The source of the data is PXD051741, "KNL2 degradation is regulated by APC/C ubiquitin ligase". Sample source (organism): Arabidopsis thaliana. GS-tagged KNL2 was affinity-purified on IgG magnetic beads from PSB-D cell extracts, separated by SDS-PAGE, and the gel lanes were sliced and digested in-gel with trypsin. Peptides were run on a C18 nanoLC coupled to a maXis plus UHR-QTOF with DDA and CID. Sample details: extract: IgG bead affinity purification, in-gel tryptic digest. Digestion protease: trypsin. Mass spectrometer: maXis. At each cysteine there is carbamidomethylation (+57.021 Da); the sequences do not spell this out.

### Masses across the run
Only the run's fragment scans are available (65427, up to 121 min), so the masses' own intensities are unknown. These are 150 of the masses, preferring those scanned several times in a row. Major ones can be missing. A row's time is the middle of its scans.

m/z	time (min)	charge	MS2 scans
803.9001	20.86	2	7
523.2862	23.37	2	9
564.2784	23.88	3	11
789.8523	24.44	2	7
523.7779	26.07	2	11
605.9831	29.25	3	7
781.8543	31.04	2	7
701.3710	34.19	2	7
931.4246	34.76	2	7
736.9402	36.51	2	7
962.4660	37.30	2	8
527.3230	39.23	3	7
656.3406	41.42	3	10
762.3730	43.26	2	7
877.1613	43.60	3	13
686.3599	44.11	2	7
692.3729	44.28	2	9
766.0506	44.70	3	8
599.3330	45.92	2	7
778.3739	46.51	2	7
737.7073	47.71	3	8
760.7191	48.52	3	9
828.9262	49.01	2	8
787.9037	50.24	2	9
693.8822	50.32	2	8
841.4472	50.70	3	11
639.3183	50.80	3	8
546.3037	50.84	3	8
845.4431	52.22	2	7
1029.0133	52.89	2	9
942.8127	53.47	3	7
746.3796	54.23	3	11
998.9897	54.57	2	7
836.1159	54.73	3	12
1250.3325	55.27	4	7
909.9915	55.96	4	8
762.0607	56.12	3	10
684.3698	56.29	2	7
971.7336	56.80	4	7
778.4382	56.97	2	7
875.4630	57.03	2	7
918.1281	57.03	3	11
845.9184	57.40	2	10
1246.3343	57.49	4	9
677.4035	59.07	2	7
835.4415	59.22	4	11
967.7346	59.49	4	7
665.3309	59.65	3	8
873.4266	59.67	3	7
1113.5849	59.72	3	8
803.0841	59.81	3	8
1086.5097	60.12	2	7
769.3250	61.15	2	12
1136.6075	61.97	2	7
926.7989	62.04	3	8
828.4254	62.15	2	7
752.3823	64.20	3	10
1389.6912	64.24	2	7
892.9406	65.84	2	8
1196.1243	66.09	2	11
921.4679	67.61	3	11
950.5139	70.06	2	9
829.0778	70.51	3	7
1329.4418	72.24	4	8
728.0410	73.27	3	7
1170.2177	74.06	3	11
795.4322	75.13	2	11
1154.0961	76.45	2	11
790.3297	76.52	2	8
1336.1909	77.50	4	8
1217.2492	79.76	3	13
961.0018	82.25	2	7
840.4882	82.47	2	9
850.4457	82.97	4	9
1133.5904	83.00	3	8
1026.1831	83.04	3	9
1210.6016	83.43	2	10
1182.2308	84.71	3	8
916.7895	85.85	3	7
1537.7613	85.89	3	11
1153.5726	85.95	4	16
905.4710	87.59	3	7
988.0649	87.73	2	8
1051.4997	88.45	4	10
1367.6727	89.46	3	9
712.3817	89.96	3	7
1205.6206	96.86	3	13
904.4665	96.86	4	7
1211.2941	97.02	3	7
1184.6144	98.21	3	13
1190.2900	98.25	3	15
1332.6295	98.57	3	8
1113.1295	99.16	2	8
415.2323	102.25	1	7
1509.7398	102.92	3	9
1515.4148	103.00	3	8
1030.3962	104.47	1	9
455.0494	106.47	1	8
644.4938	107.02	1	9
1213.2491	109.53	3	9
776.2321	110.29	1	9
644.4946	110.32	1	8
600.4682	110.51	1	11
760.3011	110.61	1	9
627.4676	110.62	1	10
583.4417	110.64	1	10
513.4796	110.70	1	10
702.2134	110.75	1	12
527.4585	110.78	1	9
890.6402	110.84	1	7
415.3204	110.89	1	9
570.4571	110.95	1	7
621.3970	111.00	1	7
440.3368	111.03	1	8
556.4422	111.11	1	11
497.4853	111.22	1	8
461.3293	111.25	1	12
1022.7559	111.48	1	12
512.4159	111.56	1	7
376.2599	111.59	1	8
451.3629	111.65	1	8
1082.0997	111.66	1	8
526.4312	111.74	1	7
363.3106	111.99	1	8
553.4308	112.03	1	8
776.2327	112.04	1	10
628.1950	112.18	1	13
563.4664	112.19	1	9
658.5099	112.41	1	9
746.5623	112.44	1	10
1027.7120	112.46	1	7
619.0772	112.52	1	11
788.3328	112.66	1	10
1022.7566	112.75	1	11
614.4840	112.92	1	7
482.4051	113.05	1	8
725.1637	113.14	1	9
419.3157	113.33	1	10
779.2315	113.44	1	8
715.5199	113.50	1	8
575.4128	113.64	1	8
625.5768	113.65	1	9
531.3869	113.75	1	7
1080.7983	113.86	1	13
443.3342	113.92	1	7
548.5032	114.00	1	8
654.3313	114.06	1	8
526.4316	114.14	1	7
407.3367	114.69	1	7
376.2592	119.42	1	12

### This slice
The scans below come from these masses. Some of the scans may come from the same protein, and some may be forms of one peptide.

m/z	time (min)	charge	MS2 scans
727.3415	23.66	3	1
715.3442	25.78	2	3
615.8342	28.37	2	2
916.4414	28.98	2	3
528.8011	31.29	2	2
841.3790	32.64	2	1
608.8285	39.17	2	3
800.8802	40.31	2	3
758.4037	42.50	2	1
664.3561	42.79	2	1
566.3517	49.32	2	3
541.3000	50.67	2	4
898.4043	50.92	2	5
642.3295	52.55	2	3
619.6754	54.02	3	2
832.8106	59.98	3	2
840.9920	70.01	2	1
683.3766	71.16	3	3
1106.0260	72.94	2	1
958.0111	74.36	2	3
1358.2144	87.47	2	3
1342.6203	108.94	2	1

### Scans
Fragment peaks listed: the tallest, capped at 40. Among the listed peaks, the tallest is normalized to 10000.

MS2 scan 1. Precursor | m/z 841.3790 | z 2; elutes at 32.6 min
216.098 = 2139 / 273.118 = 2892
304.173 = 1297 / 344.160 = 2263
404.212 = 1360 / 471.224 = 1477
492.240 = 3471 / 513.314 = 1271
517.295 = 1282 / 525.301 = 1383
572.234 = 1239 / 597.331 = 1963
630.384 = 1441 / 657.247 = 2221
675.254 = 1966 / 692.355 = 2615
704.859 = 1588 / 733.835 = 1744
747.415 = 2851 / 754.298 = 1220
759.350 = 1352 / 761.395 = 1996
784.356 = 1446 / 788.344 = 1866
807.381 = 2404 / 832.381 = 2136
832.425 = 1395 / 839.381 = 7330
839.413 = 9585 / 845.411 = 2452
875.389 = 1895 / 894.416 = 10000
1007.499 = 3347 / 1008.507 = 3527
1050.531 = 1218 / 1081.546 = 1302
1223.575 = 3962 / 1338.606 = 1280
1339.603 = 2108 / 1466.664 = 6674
Explained peaks: b2 216.098, b3 273.118, b4 344.160, y4 492.240, b7-H2O 657.247, b7 675.254, y6 692.355, y14++ 733.835, b8 788.344, y7 807.381, prec-H2O++ 832.381, b9 875.389, y8 894.416, y9 1007.499, y9 iso1 1008.507, y11 1223.575, y12 1338.606, y14 1466.664
Proposed sequence: SQGADSEISDSISETR (prob. 99%)

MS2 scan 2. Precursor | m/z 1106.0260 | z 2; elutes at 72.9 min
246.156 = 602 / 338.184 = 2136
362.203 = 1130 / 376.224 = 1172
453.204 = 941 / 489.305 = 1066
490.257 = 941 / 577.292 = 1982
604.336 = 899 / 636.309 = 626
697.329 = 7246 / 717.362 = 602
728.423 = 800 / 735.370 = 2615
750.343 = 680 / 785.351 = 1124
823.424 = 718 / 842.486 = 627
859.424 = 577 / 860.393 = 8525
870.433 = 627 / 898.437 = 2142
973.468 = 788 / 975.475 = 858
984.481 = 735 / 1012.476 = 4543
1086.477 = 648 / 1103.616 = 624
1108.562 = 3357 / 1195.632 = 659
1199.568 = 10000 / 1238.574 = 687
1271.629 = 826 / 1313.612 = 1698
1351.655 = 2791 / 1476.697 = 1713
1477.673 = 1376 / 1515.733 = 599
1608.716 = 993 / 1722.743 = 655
Explained peaks: y2 338.184, b3 376.224, y3 453.204, b4 489.305, b5 604.336, y5 697.329, b6-H2O 717.362, b6 735.370, y6 860.393, b7 898.437, y7 973.468, a8 984.481, b8 1012.476, y9 1199.568, b10 1238.574, y10 1313.612, b11 1351.655, y11 1476.697, y13 1722.743
Proposed sequence: VYILDMYNPEIYPFDYR (prob. 99%)

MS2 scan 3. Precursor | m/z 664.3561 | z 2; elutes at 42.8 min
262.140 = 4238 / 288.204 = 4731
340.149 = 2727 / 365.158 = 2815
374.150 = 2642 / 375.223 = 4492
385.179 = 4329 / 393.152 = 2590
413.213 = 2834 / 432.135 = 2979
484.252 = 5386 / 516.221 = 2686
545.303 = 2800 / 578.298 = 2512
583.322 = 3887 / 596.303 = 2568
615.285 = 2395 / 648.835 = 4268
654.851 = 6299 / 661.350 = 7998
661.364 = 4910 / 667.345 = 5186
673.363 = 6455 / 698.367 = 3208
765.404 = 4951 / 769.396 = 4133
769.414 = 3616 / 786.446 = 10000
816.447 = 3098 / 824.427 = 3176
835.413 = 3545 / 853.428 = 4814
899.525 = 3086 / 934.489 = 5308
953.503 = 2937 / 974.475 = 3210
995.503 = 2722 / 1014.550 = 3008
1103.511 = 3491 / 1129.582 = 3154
Explained peaks: b3-NH3 340.149, y3 413.213, y5 673.363, y6-NH3 769.414, y6 786.446, y8-H2O 953.503
Proposed sequence: DQLQGILFHEK (prob. 60%) / QVSPSRQVSPSR (prob. 10%) / other (prob. 30%)

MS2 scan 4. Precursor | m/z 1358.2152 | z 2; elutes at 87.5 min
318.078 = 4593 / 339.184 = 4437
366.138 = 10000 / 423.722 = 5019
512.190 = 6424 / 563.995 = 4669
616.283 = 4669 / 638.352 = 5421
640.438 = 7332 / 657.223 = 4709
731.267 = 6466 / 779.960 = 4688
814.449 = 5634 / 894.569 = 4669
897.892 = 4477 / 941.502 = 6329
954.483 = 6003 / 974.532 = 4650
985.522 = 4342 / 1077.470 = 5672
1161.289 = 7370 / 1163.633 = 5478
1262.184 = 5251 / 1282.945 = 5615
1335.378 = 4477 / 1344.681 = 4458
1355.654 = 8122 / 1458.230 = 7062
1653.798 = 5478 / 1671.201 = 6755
Explained peaks: b5 616.283, y6 640.438, b8 941.502, y19-NH3++ 985.522, y22++ 1163.633
Proposed sequence: NFQPELVIYNAGTDILDGDPLGLLK (prob. 55%) / other (prob. 45%)

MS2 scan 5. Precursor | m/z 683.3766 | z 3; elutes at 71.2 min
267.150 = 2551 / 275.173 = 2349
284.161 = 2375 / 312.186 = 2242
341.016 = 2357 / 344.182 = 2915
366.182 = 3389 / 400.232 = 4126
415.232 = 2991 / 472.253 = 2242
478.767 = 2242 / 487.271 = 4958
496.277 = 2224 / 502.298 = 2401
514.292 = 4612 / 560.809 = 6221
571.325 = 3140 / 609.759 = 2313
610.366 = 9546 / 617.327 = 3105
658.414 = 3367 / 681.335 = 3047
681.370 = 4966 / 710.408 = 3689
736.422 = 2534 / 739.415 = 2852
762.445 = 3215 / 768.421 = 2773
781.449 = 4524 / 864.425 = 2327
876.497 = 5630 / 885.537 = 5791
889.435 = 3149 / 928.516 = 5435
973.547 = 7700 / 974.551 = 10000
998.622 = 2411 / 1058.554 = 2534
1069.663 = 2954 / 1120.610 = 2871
Explained peaks: y2 275.173, b3 344.182, int PVAF 415.232, int PNFL 472.253, y8-NH3++ 478.767, y8++ 487.271, b5-H2O 496.277, y4 502.298, b5 514.292, y9++ 560.809, int PNFLV 571.325, b7 710.408, y6 762.445, b8 781.449, y7 876.497, b9 928.516, y8 973.547, y9 1120.610
Proposed sequence: ITEVAPVAFFPNFLVQQK (prob. 99%)
Probable second peptide in the scan: FFALQVLEGVIK, 2+, precursor 682.40. Ions: b3 366.182, y6 658.414, y8 885.537, y9 998.622, y10 1069.663

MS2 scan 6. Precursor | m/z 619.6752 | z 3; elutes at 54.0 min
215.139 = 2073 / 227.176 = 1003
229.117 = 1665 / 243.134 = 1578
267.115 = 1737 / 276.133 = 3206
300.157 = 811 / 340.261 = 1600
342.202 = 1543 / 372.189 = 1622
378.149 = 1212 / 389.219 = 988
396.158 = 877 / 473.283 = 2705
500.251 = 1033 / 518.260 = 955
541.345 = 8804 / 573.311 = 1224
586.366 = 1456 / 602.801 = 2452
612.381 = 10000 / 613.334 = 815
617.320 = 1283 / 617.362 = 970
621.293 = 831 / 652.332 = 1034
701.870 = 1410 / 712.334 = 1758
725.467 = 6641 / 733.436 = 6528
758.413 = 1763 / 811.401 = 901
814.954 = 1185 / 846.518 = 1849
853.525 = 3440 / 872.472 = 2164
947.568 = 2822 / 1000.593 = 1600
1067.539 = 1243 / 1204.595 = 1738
Explained peaks: b2 229.117, b3 342.202, y10++ 602.801, y11++ 652.332, y12++ 701.870, y13++ 758.413, y14++ 814.954, y15++ 872.472, y9 1067.539, y10 1204.595
Proposed sequence: IDLLVVHSENYLNSLK (prob. 90%)

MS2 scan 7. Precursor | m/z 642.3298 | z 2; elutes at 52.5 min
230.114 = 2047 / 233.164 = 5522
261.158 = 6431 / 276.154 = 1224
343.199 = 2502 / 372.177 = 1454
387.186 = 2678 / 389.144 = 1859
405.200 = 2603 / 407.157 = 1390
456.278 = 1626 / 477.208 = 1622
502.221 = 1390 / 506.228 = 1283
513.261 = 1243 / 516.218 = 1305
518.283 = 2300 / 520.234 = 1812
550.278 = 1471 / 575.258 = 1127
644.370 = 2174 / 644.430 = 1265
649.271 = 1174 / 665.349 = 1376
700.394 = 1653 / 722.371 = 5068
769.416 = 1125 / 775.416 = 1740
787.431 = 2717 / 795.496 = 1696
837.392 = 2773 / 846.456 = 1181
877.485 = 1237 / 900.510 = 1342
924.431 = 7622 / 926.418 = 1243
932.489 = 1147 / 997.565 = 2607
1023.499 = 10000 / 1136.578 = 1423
Explained peaks: a2 233.164, b2 261.158, y2 276.154, int LEE 372.177, y3-H2O 387.186, y3 405.200, int SDGF 407.157, y4 518.283, y5 665.349, y6 722.371, y7 837.392, y8 924.431, y9 1023.499, y10 1136.578
Proposed sequence: FLVSDGFLEEK (prob. 99%)

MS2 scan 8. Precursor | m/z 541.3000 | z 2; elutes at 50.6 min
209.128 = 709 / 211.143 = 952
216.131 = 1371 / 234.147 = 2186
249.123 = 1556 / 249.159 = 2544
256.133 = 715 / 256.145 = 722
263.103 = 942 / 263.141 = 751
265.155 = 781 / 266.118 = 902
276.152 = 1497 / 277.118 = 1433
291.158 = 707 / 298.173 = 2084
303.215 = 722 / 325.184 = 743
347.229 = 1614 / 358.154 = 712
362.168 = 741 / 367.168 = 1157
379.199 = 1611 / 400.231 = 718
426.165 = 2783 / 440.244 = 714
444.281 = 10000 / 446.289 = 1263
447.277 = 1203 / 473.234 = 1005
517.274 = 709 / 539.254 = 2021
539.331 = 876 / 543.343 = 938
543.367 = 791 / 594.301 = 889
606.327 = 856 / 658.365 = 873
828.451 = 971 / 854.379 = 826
Explained peaks: y2-H2O 216.131, y2 234.147, a2 249.159, int PLS 298.173, y3 347.229, int FDV 362.168, int YFD 426.165, y4 444.281, b4 539.254, y5 543.343, y6 658.365
Proposed sequence: LYFDVPLSK (prob. 99%)

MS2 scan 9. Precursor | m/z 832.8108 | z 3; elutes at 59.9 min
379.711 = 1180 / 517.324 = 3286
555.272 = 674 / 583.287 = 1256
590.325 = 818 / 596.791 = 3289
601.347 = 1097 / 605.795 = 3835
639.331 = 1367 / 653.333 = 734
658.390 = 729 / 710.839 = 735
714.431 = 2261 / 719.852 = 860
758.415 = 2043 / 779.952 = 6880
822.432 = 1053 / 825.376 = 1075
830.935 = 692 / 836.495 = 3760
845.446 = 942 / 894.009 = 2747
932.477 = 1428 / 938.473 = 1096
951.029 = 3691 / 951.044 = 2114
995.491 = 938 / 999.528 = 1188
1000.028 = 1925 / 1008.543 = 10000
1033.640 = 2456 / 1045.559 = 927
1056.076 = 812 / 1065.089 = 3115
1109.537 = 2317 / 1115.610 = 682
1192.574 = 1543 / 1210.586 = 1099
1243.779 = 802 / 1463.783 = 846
Explained peaks: y9++ 517.324, b6-H2O 658.390, y9 1033.640, y11 1243.779, b14 1463.783
Proposed sequence: QLLHALQSTSSSPLPPLLPVELR (prob. 60%) / other (prob. 40%)

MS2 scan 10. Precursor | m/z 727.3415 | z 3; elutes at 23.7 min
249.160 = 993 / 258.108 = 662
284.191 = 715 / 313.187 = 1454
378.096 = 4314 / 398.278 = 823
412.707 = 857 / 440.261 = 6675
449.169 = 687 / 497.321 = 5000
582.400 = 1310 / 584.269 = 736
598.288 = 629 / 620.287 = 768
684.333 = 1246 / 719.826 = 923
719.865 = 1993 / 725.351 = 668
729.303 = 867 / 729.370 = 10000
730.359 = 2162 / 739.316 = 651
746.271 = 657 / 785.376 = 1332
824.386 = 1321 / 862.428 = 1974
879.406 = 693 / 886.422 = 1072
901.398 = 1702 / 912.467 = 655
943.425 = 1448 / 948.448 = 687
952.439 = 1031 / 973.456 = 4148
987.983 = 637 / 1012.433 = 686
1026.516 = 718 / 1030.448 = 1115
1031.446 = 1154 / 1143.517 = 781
Explained peaks: a2 249.160, y9 862.428, y18-H2O++ 879.406, b18-NH3++ 901.398, y19-H2O++ 943.425, y19++ 952.439
Proposed sequence: LYQETSIDGHSSPASSSAQSK (prob. 60%) / other (prob. 40%)

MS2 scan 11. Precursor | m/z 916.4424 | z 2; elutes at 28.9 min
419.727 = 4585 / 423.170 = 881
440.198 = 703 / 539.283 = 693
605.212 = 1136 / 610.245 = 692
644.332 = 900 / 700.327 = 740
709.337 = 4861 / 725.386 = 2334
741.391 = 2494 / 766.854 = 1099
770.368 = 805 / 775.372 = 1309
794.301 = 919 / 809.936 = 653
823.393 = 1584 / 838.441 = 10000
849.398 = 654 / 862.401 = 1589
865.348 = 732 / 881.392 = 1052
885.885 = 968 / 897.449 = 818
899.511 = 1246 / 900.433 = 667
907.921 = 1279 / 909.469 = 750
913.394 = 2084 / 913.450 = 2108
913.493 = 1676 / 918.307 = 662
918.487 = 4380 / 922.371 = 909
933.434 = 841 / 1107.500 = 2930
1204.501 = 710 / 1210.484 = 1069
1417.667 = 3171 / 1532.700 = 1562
Explained peaks: y13-H2O++ 700.327, y13++ 709.337, b7 725.386, y14++ 766.854, y6 775.372, y15++ 823.393, y7 862.401, prec-NH3++ 907.921, y8 933.434, y10 1107.500, y13 1417.667, y14 1532.700
Proposed sequence: SVIDPNVSSASQNQTER (prob. 90%)
Probable second peptide in the scan: MYQGAGGEAGGPGASGM[Oxidation]DDDAPPASGGAGPK, 3+, precursor 917.05. Ions: b3 423.170, y8 644.332, y9 741.391, y10 838.441, b9 865.348, b10 922.371, b14 1204.501

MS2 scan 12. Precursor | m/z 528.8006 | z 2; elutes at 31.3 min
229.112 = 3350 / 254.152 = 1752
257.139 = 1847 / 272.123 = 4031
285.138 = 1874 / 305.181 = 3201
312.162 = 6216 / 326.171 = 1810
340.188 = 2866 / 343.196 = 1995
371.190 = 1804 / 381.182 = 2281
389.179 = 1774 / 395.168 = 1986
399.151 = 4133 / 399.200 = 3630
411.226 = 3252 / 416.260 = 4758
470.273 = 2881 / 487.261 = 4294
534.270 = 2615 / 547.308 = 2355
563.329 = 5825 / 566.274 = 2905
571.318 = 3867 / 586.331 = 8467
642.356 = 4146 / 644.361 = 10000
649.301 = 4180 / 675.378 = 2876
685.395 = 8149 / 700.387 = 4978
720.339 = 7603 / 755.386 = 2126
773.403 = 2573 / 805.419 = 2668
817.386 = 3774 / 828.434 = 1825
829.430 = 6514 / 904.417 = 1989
Explained peaks: y3 305.181, y5 547.308, y6 644.361, y7-H2O 755.386, y7 773.403
Proposed sequence: AIVEPLEASK (prob. 85%) / other (prob. 15%)

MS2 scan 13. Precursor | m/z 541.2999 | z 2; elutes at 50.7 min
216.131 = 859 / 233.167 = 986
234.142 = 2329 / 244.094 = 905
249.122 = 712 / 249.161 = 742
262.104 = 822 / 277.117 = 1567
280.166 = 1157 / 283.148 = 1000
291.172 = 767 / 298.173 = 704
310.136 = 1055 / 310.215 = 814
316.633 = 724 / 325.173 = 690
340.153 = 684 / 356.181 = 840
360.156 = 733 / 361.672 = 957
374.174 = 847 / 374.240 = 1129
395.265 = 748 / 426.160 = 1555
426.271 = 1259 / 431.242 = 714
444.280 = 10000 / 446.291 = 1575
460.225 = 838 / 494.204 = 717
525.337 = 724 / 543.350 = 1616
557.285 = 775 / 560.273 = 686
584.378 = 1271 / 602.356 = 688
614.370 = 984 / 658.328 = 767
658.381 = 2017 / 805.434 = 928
Same precursor as scan 8 and at about the same time. Recurring here: scan 8's y2, y4, y5 and y6.
Explained peaks: y2-H2O 216.131, y2 234.142, a2 249.161, int PLS-H2O 280.166, int PLS 298.173, y4-H2O 426.271, y4 444.280, y5-H2O 525.337, y5 543.350, y6 658.381, y7 805.434
Proposed sequence: LYFDVPLSK (prob. 99%)

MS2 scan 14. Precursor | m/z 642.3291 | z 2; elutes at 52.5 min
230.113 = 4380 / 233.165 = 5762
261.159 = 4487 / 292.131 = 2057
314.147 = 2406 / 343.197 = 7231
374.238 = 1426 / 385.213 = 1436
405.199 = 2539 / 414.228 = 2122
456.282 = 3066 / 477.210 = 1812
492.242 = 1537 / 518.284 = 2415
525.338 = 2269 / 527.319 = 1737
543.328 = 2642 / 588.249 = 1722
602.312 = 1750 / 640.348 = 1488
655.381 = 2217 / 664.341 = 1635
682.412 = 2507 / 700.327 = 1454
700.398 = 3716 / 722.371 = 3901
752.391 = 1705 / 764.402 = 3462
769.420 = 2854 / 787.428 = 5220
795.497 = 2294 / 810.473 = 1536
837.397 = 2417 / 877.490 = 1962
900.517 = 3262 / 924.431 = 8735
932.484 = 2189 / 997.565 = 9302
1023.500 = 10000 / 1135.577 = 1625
Same precursor as scan 7 and at about the same time. Recurring here: scan 7's b2, y3, y4, y6, y7, y8 and y9.
Explained peaks: a2 233.165, b2 261.159, y3 405.199, y4 518.284, y6 722.371, y7 837.397, y8 924.431, y9 1023.500
Proposed sequence: FLVSDGFLEEK (prob. 99%)

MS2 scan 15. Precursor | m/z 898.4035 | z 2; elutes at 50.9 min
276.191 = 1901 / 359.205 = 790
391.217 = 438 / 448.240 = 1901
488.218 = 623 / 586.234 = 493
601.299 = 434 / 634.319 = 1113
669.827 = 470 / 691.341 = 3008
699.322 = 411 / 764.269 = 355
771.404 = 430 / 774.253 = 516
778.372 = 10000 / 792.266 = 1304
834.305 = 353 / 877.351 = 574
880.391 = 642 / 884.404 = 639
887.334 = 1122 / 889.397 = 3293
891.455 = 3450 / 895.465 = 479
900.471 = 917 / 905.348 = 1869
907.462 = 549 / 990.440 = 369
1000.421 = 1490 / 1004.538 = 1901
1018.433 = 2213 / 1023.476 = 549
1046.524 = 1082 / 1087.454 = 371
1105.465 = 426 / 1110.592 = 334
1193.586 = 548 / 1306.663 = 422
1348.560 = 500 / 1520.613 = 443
Explained peaks: none
Proposed sequence: none found

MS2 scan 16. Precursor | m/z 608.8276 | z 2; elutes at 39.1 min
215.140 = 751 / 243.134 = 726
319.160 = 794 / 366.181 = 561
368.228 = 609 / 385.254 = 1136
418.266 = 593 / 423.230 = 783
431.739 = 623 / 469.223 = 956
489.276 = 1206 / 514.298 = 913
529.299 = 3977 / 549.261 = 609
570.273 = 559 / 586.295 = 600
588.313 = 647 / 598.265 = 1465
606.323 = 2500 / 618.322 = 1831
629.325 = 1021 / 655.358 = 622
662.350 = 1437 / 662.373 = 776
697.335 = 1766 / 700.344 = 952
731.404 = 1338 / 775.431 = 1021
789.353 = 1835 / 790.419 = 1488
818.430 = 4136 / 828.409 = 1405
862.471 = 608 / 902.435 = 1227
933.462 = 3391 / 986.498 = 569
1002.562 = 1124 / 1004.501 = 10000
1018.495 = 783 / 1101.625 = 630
Explained peaks: y4 489.276, y5 618.322, y6 731.404, y7 818.430, y8 933.462, y9-H2O 986.498, y9 1004.501
Proposed sequence: VIADSIENLSR (prob. 99%)

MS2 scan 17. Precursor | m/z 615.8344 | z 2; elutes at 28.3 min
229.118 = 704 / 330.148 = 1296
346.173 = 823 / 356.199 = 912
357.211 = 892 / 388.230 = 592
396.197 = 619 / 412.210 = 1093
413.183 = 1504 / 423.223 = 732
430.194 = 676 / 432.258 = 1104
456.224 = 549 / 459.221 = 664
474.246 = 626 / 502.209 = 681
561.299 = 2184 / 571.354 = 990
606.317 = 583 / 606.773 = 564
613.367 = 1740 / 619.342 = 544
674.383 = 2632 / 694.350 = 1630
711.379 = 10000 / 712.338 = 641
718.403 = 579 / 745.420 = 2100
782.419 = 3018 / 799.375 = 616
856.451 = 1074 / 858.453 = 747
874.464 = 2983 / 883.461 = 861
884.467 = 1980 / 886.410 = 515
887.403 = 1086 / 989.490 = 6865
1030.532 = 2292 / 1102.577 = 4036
Explained peaks: b3 357.211, y4 432.258, y5 561.299, y6 674.383, y7 745.420, y8-H2O 856.451, y8 874.464, y9 989.490, y10 1102.577
Proposed sequence: KLDEALEVASR (prob. 90%)
Probable second peptide in the scan: QAFTAPPENVR, 2+, precursor 615.32. Ions: y3 388.230, y6 711.379, y7 782.419, y8 883.461, y9 1030.532

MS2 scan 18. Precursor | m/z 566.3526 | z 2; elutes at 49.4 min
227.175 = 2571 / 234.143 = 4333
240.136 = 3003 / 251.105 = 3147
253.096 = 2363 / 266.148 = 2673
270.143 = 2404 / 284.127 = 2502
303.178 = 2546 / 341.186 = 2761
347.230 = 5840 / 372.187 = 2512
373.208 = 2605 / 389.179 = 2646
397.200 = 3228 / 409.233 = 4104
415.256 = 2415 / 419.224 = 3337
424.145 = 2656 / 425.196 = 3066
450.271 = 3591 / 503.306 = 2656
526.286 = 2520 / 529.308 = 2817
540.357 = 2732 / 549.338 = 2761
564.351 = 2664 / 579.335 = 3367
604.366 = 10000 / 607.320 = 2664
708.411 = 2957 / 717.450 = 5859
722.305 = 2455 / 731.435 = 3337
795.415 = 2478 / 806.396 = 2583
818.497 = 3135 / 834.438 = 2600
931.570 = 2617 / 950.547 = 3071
Explained peaks: y2 234.143, y3 347.230, int TLGT 373.208, b4 415.256, y6 604.366, y7 717.450, y8 818.497, y9 931.570
Proposed sequence: SLLTLGTVISK (prob. 99%)

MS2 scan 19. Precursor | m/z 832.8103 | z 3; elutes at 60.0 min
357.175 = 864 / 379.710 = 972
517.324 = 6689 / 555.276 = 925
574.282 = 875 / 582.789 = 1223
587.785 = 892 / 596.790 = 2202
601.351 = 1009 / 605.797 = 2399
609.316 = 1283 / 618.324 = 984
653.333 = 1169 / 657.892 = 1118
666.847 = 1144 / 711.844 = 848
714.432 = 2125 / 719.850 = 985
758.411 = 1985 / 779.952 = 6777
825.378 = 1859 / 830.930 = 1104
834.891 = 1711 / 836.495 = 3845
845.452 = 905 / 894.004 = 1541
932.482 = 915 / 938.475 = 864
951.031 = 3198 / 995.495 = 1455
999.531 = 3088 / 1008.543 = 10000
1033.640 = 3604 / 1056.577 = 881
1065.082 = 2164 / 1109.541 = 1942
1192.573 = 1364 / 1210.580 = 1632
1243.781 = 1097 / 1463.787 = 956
Explained peaks: y9++ 517.324, b12-H2O++ 618.324, b13-H2O++ 666.847, y9 1033.640, y11 1243.781, b14 1463.787
Proposed sequence: QLLHALQSTSSSPLPPLLPVELR (prob. 60%) / other (prob. 40%)

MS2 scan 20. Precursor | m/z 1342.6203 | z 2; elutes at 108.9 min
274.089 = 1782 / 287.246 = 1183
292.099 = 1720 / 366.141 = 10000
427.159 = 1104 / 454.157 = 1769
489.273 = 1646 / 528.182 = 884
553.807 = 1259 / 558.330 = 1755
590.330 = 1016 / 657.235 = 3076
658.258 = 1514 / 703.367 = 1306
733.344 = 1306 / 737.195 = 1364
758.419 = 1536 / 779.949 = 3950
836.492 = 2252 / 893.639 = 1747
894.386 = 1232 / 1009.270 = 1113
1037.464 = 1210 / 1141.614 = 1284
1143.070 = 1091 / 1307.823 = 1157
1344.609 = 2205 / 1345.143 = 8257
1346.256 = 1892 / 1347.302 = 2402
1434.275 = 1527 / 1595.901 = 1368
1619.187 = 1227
Explained peaks: none
Proposed sequence: not identified

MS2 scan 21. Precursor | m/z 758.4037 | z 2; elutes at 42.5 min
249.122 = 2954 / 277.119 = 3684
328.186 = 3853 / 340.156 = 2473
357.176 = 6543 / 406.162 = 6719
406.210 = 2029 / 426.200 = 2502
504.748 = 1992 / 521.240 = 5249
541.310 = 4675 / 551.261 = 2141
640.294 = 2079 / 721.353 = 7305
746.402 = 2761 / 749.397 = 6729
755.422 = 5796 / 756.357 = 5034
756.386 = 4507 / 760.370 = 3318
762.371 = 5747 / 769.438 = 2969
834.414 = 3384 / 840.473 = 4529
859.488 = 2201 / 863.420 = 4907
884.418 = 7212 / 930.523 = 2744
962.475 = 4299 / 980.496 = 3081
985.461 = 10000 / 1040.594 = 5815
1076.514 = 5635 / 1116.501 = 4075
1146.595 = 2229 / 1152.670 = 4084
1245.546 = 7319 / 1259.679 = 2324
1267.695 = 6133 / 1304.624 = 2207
Explained peaks: b6-NH3 640.294, y7 746.402, prec-H2O++ 749.397, y8 859.488, y9 930.523, y11 1146.595, y12 1259.679
Proposed sequence: QQLSEALELAQGTK (prob. 90%)

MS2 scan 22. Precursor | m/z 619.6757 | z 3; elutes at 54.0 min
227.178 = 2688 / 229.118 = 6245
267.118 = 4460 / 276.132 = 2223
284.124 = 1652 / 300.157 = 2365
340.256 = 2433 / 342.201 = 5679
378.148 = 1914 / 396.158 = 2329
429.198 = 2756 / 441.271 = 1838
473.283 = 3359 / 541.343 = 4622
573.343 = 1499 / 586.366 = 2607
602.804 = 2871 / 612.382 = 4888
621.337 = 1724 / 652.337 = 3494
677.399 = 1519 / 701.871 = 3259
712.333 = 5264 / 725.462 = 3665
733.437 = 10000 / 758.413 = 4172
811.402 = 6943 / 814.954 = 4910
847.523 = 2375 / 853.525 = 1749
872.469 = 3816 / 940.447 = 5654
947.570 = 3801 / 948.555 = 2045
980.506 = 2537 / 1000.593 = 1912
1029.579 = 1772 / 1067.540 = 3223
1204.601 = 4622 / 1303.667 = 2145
The same precursor as scan 6 and at about the same time. Shared peaks include scan 6's y9, y10, y10++, y11++, y12++, y13++, y14++ and y15++.
Explained peaks: b2 229.118, b3 342.201, int DLLV 441.271, y10++ 602.804, y11++ 652.337, y12++ 701.871, y13++ 758.413, y14++ 814.954, y15++ 872.469, y8 980.506, y9 1067.540, y10 1204.601, y11 1303.667
Proposed sequence: IDLLVVHSENYLNSLK (prob. 99%)

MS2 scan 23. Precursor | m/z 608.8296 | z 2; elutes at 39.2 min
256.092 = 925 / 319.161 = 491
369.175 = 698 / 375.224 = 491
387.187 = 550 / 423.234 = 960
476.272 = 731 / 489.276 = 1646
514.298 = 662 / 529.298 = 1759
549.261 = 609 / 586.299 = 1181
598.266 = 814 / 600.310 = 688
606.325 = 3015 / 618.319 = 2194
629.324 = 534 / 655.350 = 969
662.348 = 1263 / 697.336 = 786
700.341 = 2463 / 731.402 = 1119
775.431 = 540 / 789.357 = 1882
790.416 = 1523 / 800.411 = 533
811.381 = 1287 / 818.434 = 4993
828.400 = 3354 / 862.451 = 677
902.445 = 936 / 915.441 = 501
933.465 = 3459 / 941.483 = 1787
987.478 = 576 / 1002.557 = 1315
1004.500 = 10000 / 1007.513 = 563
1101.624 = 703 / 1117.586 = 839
The same precursor as scan 16 and at about the same time. Shared peaks include that scan's y4, y5, y6, y7, y8 and y9.
Explained peaks: y4 489.276, prec-NH3++ 600.310, y5 618.319, y6 731.402, y7 818.434, y8 933.465, y9-NH3 987.478, y9 1004.500, y10 1117.586
Proposed sequence: VIADSIENLSR (prob. 99%)
Probable second peptide in the scan: GSELQNYFTR, 2+, precursor 607.79. Ions: b4 387.187, y3 423.234, y4 586.299, y5 700.341, y6 828.400, y7 941.483

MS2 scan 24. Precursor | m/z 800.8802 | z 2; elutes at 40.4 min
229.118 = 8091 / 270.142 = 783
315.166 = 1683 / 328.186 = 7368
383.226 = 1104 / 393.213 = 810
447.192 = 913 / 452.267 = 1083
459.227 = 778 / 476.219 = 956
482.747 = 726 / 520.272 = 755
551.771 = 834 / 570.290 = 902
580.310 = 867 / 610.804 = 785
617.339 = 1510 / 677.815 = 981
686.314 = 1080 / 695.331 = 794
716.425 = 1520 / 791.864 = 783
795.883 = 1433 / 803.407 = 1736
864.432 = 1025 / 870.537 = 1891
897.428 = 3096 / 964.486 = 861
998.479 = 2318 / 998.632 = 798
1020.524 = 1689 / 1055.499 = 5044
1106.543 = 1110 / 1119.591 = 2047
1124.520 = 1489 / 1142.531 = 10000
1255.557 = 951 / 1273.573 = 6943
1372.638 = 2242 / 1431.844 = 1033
Explained peaks: b2 229.118, b3 328.186, int EVMS 447.192, b4 459.227, y4 580.310, y12-H2O++ 677.815, b7-H2O 686.314, y5 695.331, y7 897.428, y8 998.479, y9 1055.499, y10-H2O 1124.520, y10 1142.531, y11-H2O 1255.557, y11 1273.573, y12 1372.638
Proposed sequence: VEVMSGTTTDEYLR (prob. 99%)

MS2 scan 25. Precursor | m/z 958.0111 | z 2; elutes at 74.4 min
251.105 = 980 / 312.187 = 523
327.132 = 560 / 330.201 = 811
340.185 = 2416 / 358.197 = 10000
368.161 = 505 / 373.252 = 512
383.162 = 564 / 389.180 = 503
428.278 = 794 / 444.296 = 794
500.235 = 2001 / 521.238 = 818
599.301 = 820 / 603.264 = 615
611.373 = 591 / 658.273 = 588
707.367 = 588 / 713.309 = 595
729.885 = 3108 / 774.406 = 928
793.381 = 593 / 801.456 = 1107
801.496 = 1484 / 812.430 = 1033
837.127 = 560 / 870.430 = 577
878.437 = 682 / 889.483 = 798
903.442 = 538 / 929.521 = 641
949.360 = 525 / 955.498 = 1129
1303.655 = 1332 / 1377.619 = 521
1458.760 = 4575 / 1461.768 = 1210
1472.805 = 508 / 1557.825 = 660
Explained peaks: a3 330.201, b3-H2O 340.185, b3 358.197, y3 373.252, y4 444.296, y13++ 729.885, y7 801.496, y13 1458.760, y14 1557.825
Proposed sequence: [Acetyl]-TTIVPTSEENPFLAVVR (prob. 90%)

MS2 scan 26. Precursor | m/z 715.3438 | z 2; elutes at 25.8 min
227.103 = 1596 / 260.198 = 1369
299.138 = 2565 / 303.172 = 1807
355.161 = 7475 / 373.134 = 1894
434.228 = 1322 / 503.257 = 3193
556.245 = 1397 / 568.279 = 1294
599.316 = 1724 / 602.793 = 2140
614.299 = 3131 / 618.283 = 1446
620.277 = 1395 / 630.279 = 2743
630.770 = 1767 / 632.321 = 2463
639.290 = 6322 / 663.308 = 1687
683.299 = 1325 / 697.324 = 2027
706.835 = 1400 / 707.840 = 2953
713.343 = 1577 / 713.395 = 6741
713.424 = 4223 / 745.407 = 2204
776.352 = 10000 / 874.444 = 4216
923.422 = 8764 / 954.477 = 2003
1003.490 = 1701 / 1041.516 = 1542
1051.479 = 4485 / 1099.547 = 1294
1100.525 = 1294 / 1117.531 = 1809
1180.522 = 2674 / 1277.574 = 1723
Explained peaks: y2 260.198, int NEE 373.134, y10-H2O++ 614.299, y5 632.321, y11-NH3++ 663.308, prec-NH3++ 706.835, y6 745.407, y7 874.444, y8 1003.490, y9 1117.531
Proposed sequence: SPQNEEINEEIK (prob. 99%)

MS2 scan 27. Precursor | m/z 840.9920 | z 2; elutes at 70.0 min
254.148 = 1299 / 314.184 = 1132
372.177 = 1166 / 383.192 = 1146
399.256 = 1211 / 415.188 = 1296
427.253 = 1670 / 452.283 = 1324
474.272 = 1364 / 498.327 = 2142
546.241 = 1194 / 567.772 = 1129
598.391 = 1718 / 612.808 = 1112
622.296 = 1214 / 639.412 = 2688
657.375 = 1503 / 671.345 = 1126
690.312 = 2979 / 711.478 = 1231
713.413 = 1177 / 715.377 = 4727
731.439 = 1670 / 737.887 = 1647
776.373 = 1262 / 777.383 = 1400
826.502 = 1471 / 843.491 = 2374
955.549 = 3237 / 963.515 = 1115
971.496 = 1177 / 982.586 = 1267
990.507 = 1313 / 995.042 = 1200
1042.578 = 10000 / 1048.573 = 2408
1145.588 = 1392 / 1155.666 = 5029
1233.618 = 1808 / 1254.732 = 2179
Explained peaks: int DLPG 383.192, b4 427.253, y6 598.391, b6 639.412, y7 711.478, y8 826.502, y9 955.549, y10 1042.578, y11 1155.666, y12 1254.732
Proposed sequence: LALEVLSEDLPGILAK (prob. 90%)

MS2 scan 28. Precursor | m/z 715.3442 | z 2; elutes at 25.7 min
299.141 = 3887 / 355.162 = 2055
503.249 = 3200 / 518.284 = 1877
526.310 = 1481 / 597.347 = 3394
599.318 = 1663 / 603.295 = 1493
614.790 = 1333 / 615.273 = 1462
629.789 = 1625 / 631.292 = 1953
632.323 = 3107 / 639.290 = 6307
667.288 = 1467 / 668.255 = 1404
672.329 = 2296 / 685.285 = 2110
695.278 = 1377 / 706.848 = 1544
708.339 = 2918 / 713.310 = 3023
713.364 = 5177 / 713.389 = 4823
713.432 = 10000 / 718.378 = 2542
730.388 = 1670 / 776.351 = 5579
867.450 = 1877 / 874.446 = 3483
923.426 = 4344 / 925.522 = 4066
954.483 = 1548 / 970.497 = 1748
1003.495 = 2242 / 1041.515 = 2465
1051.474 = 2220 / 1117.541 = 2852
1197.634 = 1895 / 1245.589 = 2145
Same precursor as scan 26 and at about the same time. Recurring here: that scan's y5, y7, y8 and y9.
Explained peaks: y4 518.284, y10-NH3++ 614.790, y5 632.323, b6-NH3 668.255, b6 685.285, y7 874.446, y8 1003.495, y9 1117.541, y10 1245.589
Proposed sequence: SPQNEEINEEIK (prob. 99%)

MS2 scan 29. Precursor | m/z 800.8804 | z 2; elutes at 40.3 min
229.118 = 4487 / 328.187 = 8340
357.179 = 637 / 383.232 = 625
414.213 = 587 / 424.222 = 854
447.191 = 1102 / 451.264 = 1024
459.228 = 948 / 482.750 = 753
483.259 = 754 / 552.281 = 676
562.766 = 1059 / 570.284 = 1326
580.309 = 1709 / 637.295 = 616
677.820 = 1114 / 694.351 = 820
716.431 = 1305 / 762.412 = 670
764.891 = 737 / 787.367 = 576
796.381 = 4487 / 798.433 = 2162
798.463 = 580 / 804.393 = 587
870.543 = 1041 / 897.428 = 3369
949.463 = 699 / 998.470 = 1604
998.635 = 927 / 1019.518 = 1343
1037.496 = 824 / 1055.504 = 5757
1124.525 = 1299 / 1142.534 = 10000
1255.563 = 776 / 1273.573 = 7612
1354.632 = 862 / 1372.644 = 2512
Same precursor as scan 24 and at about the same time. The peaks in common include scan 24's b4, y4, y7, y8, y9, y10, y11 and y12.
Explained peaks: b2 229.118, b3 328.187, int EVMS 447.191, y3 451.264, b4 459.228, y10-H2O++ 562.766, y4 580.309, y11++ 637.295, y12-H2O++ 677.820, b8-H2O 787.367, y6 796.381, y7 897.428, y8 998.470, y9-H2O 1037.496, y9 1055.504, y10-H2O 1124.525, y10 1142.534, y11-H2O 1255.563, y11 1273.573, y12-H2O 1354.632, y12 1372.644
Proposed sequence: VEVMSGTTTDEYLR (prob. 99%)

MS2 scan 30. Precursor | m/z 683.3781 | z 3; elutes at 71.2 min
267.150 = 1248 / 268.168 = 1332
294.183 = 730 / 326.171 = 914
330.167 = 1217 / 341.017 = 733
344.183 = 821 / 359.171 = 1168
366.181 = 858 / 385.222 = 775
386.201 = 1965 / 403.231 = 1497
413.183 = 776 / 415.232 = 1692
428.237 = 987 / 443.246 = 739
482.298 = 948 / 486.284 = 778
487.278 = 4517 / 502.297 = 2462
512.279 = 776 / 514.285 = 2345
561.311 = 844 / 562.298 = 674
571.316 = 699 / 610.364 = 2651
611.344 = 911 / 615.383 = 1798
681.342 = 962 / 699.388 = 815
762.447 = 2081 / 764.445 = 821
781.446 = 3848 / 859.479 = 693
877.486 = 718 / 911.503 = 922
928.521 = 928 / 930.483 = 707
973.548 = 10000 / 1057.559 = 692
The same precursor as scan 5 and at about the same time. The peaks in common include scan 5's b3, b5, b8, b9, y4, y6, y8 and y8++.
Explained peaks: int VAP 268.168, b3-H2O 326.171, int TEV 330.167, b3 344.183, int FPN 359.171, int AFF 366.181, y3-H2O 385.222, y3-NH3 386.201, y3 403.231, int PVAF 415.232, b4 443.246, y8++ 487.278, y4 502.297, b5 514.285, b6 611.344, y5 615.383, y6 762.447, b8 781.446, y7-NH3 859.479, b9 928.521, y8 973.548, b10-H2O 1057.559
Proposed sequence: ITEVAPVAFFPNFLVQQK (prob. 99%)

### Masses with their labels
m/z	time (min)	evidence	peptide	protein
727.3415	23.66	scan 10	LYQETSIDGHSSPASSSAQSK (uncertain)	KIN7K, if the peptide is right
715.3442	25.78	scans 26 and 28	SPQNEEINEEIK	KIN7K
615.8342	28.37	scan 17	KLDEALEVASR	HDA2
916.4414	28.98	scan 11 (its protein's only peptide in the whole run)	SVIDPNVSSASQNQTER	COP1-interacting protein-like protein (F4IDB4) (rests on one peptide)
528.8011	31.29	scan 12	AIVEPLEASK	HDA2
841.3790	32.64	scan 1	SQGADSEISDSISETR	KIN7K
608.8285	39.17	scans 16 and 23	VIADSIENLSR	HDA2
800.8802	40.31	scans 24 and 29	VEVMSGTTTDEYLR	HDA2
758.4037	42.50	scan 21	QQLSEALELAQGTK	KIN7K
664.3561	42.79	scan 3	DQLQGILFHEK (uncertain)	EDD1, if the peptide is right
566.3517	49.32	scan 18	SLLTLGTVISK	KIN7K (or a close relative)
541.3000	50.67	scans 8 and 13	LYFDVPLSK	HDA2
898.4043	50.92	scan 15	not assigned	-
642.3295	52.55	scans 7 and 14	FLVSDGFLEEK	HDA2
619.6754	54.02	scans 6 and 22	IDLLVVHSENYLNSLK	HDA2
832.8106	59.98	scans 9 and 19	QLLHALQSTSSSPLPPLLPVELR (uncertain)	PEX1, if the peptide is right
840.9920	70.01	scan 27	LALEVLSEDLPGILAK	EDD1
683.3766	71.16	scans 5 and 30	ITEVAPVAFFPNFLVQQK	HDA2
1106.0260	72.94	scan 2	VYILDMYNPEIYPFDYR	HDA2
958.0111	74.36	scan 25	[Acetyl]-TTIVPTSEENPFLAVVR	F14P3.15
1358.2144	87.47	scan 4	NFQPELVIYNAGTDILDGDPLGLLK (uncertain)	HDA2, if the peptide is right
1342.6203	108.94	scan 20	not assigned	-

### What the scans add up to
- Scans 1, 18, 21, 26 and 28: 4 peptides of Kinesin-like protein KIN-7K, chloroplastic (KIN7K, F4J8L3). These scans cover residues 319-329, 666-677, 764-777 and 941-956 of its 965 residues. 1 of the peptides could also come from a close relative. Scan 10 may belong here too.
- Scans 2, 5, 6, 7, 8, 12, 13, 14, 16, 17, 22, 23, 24, 29 and 30: 9 peptides of Histone deacetylase 2 (HDA2, Q944K3). These scans cover residues 65-73, 106-142, 150-167, 255-271, 280-304 and 368-378 of its 387 residues. Scan 4 may belong here too.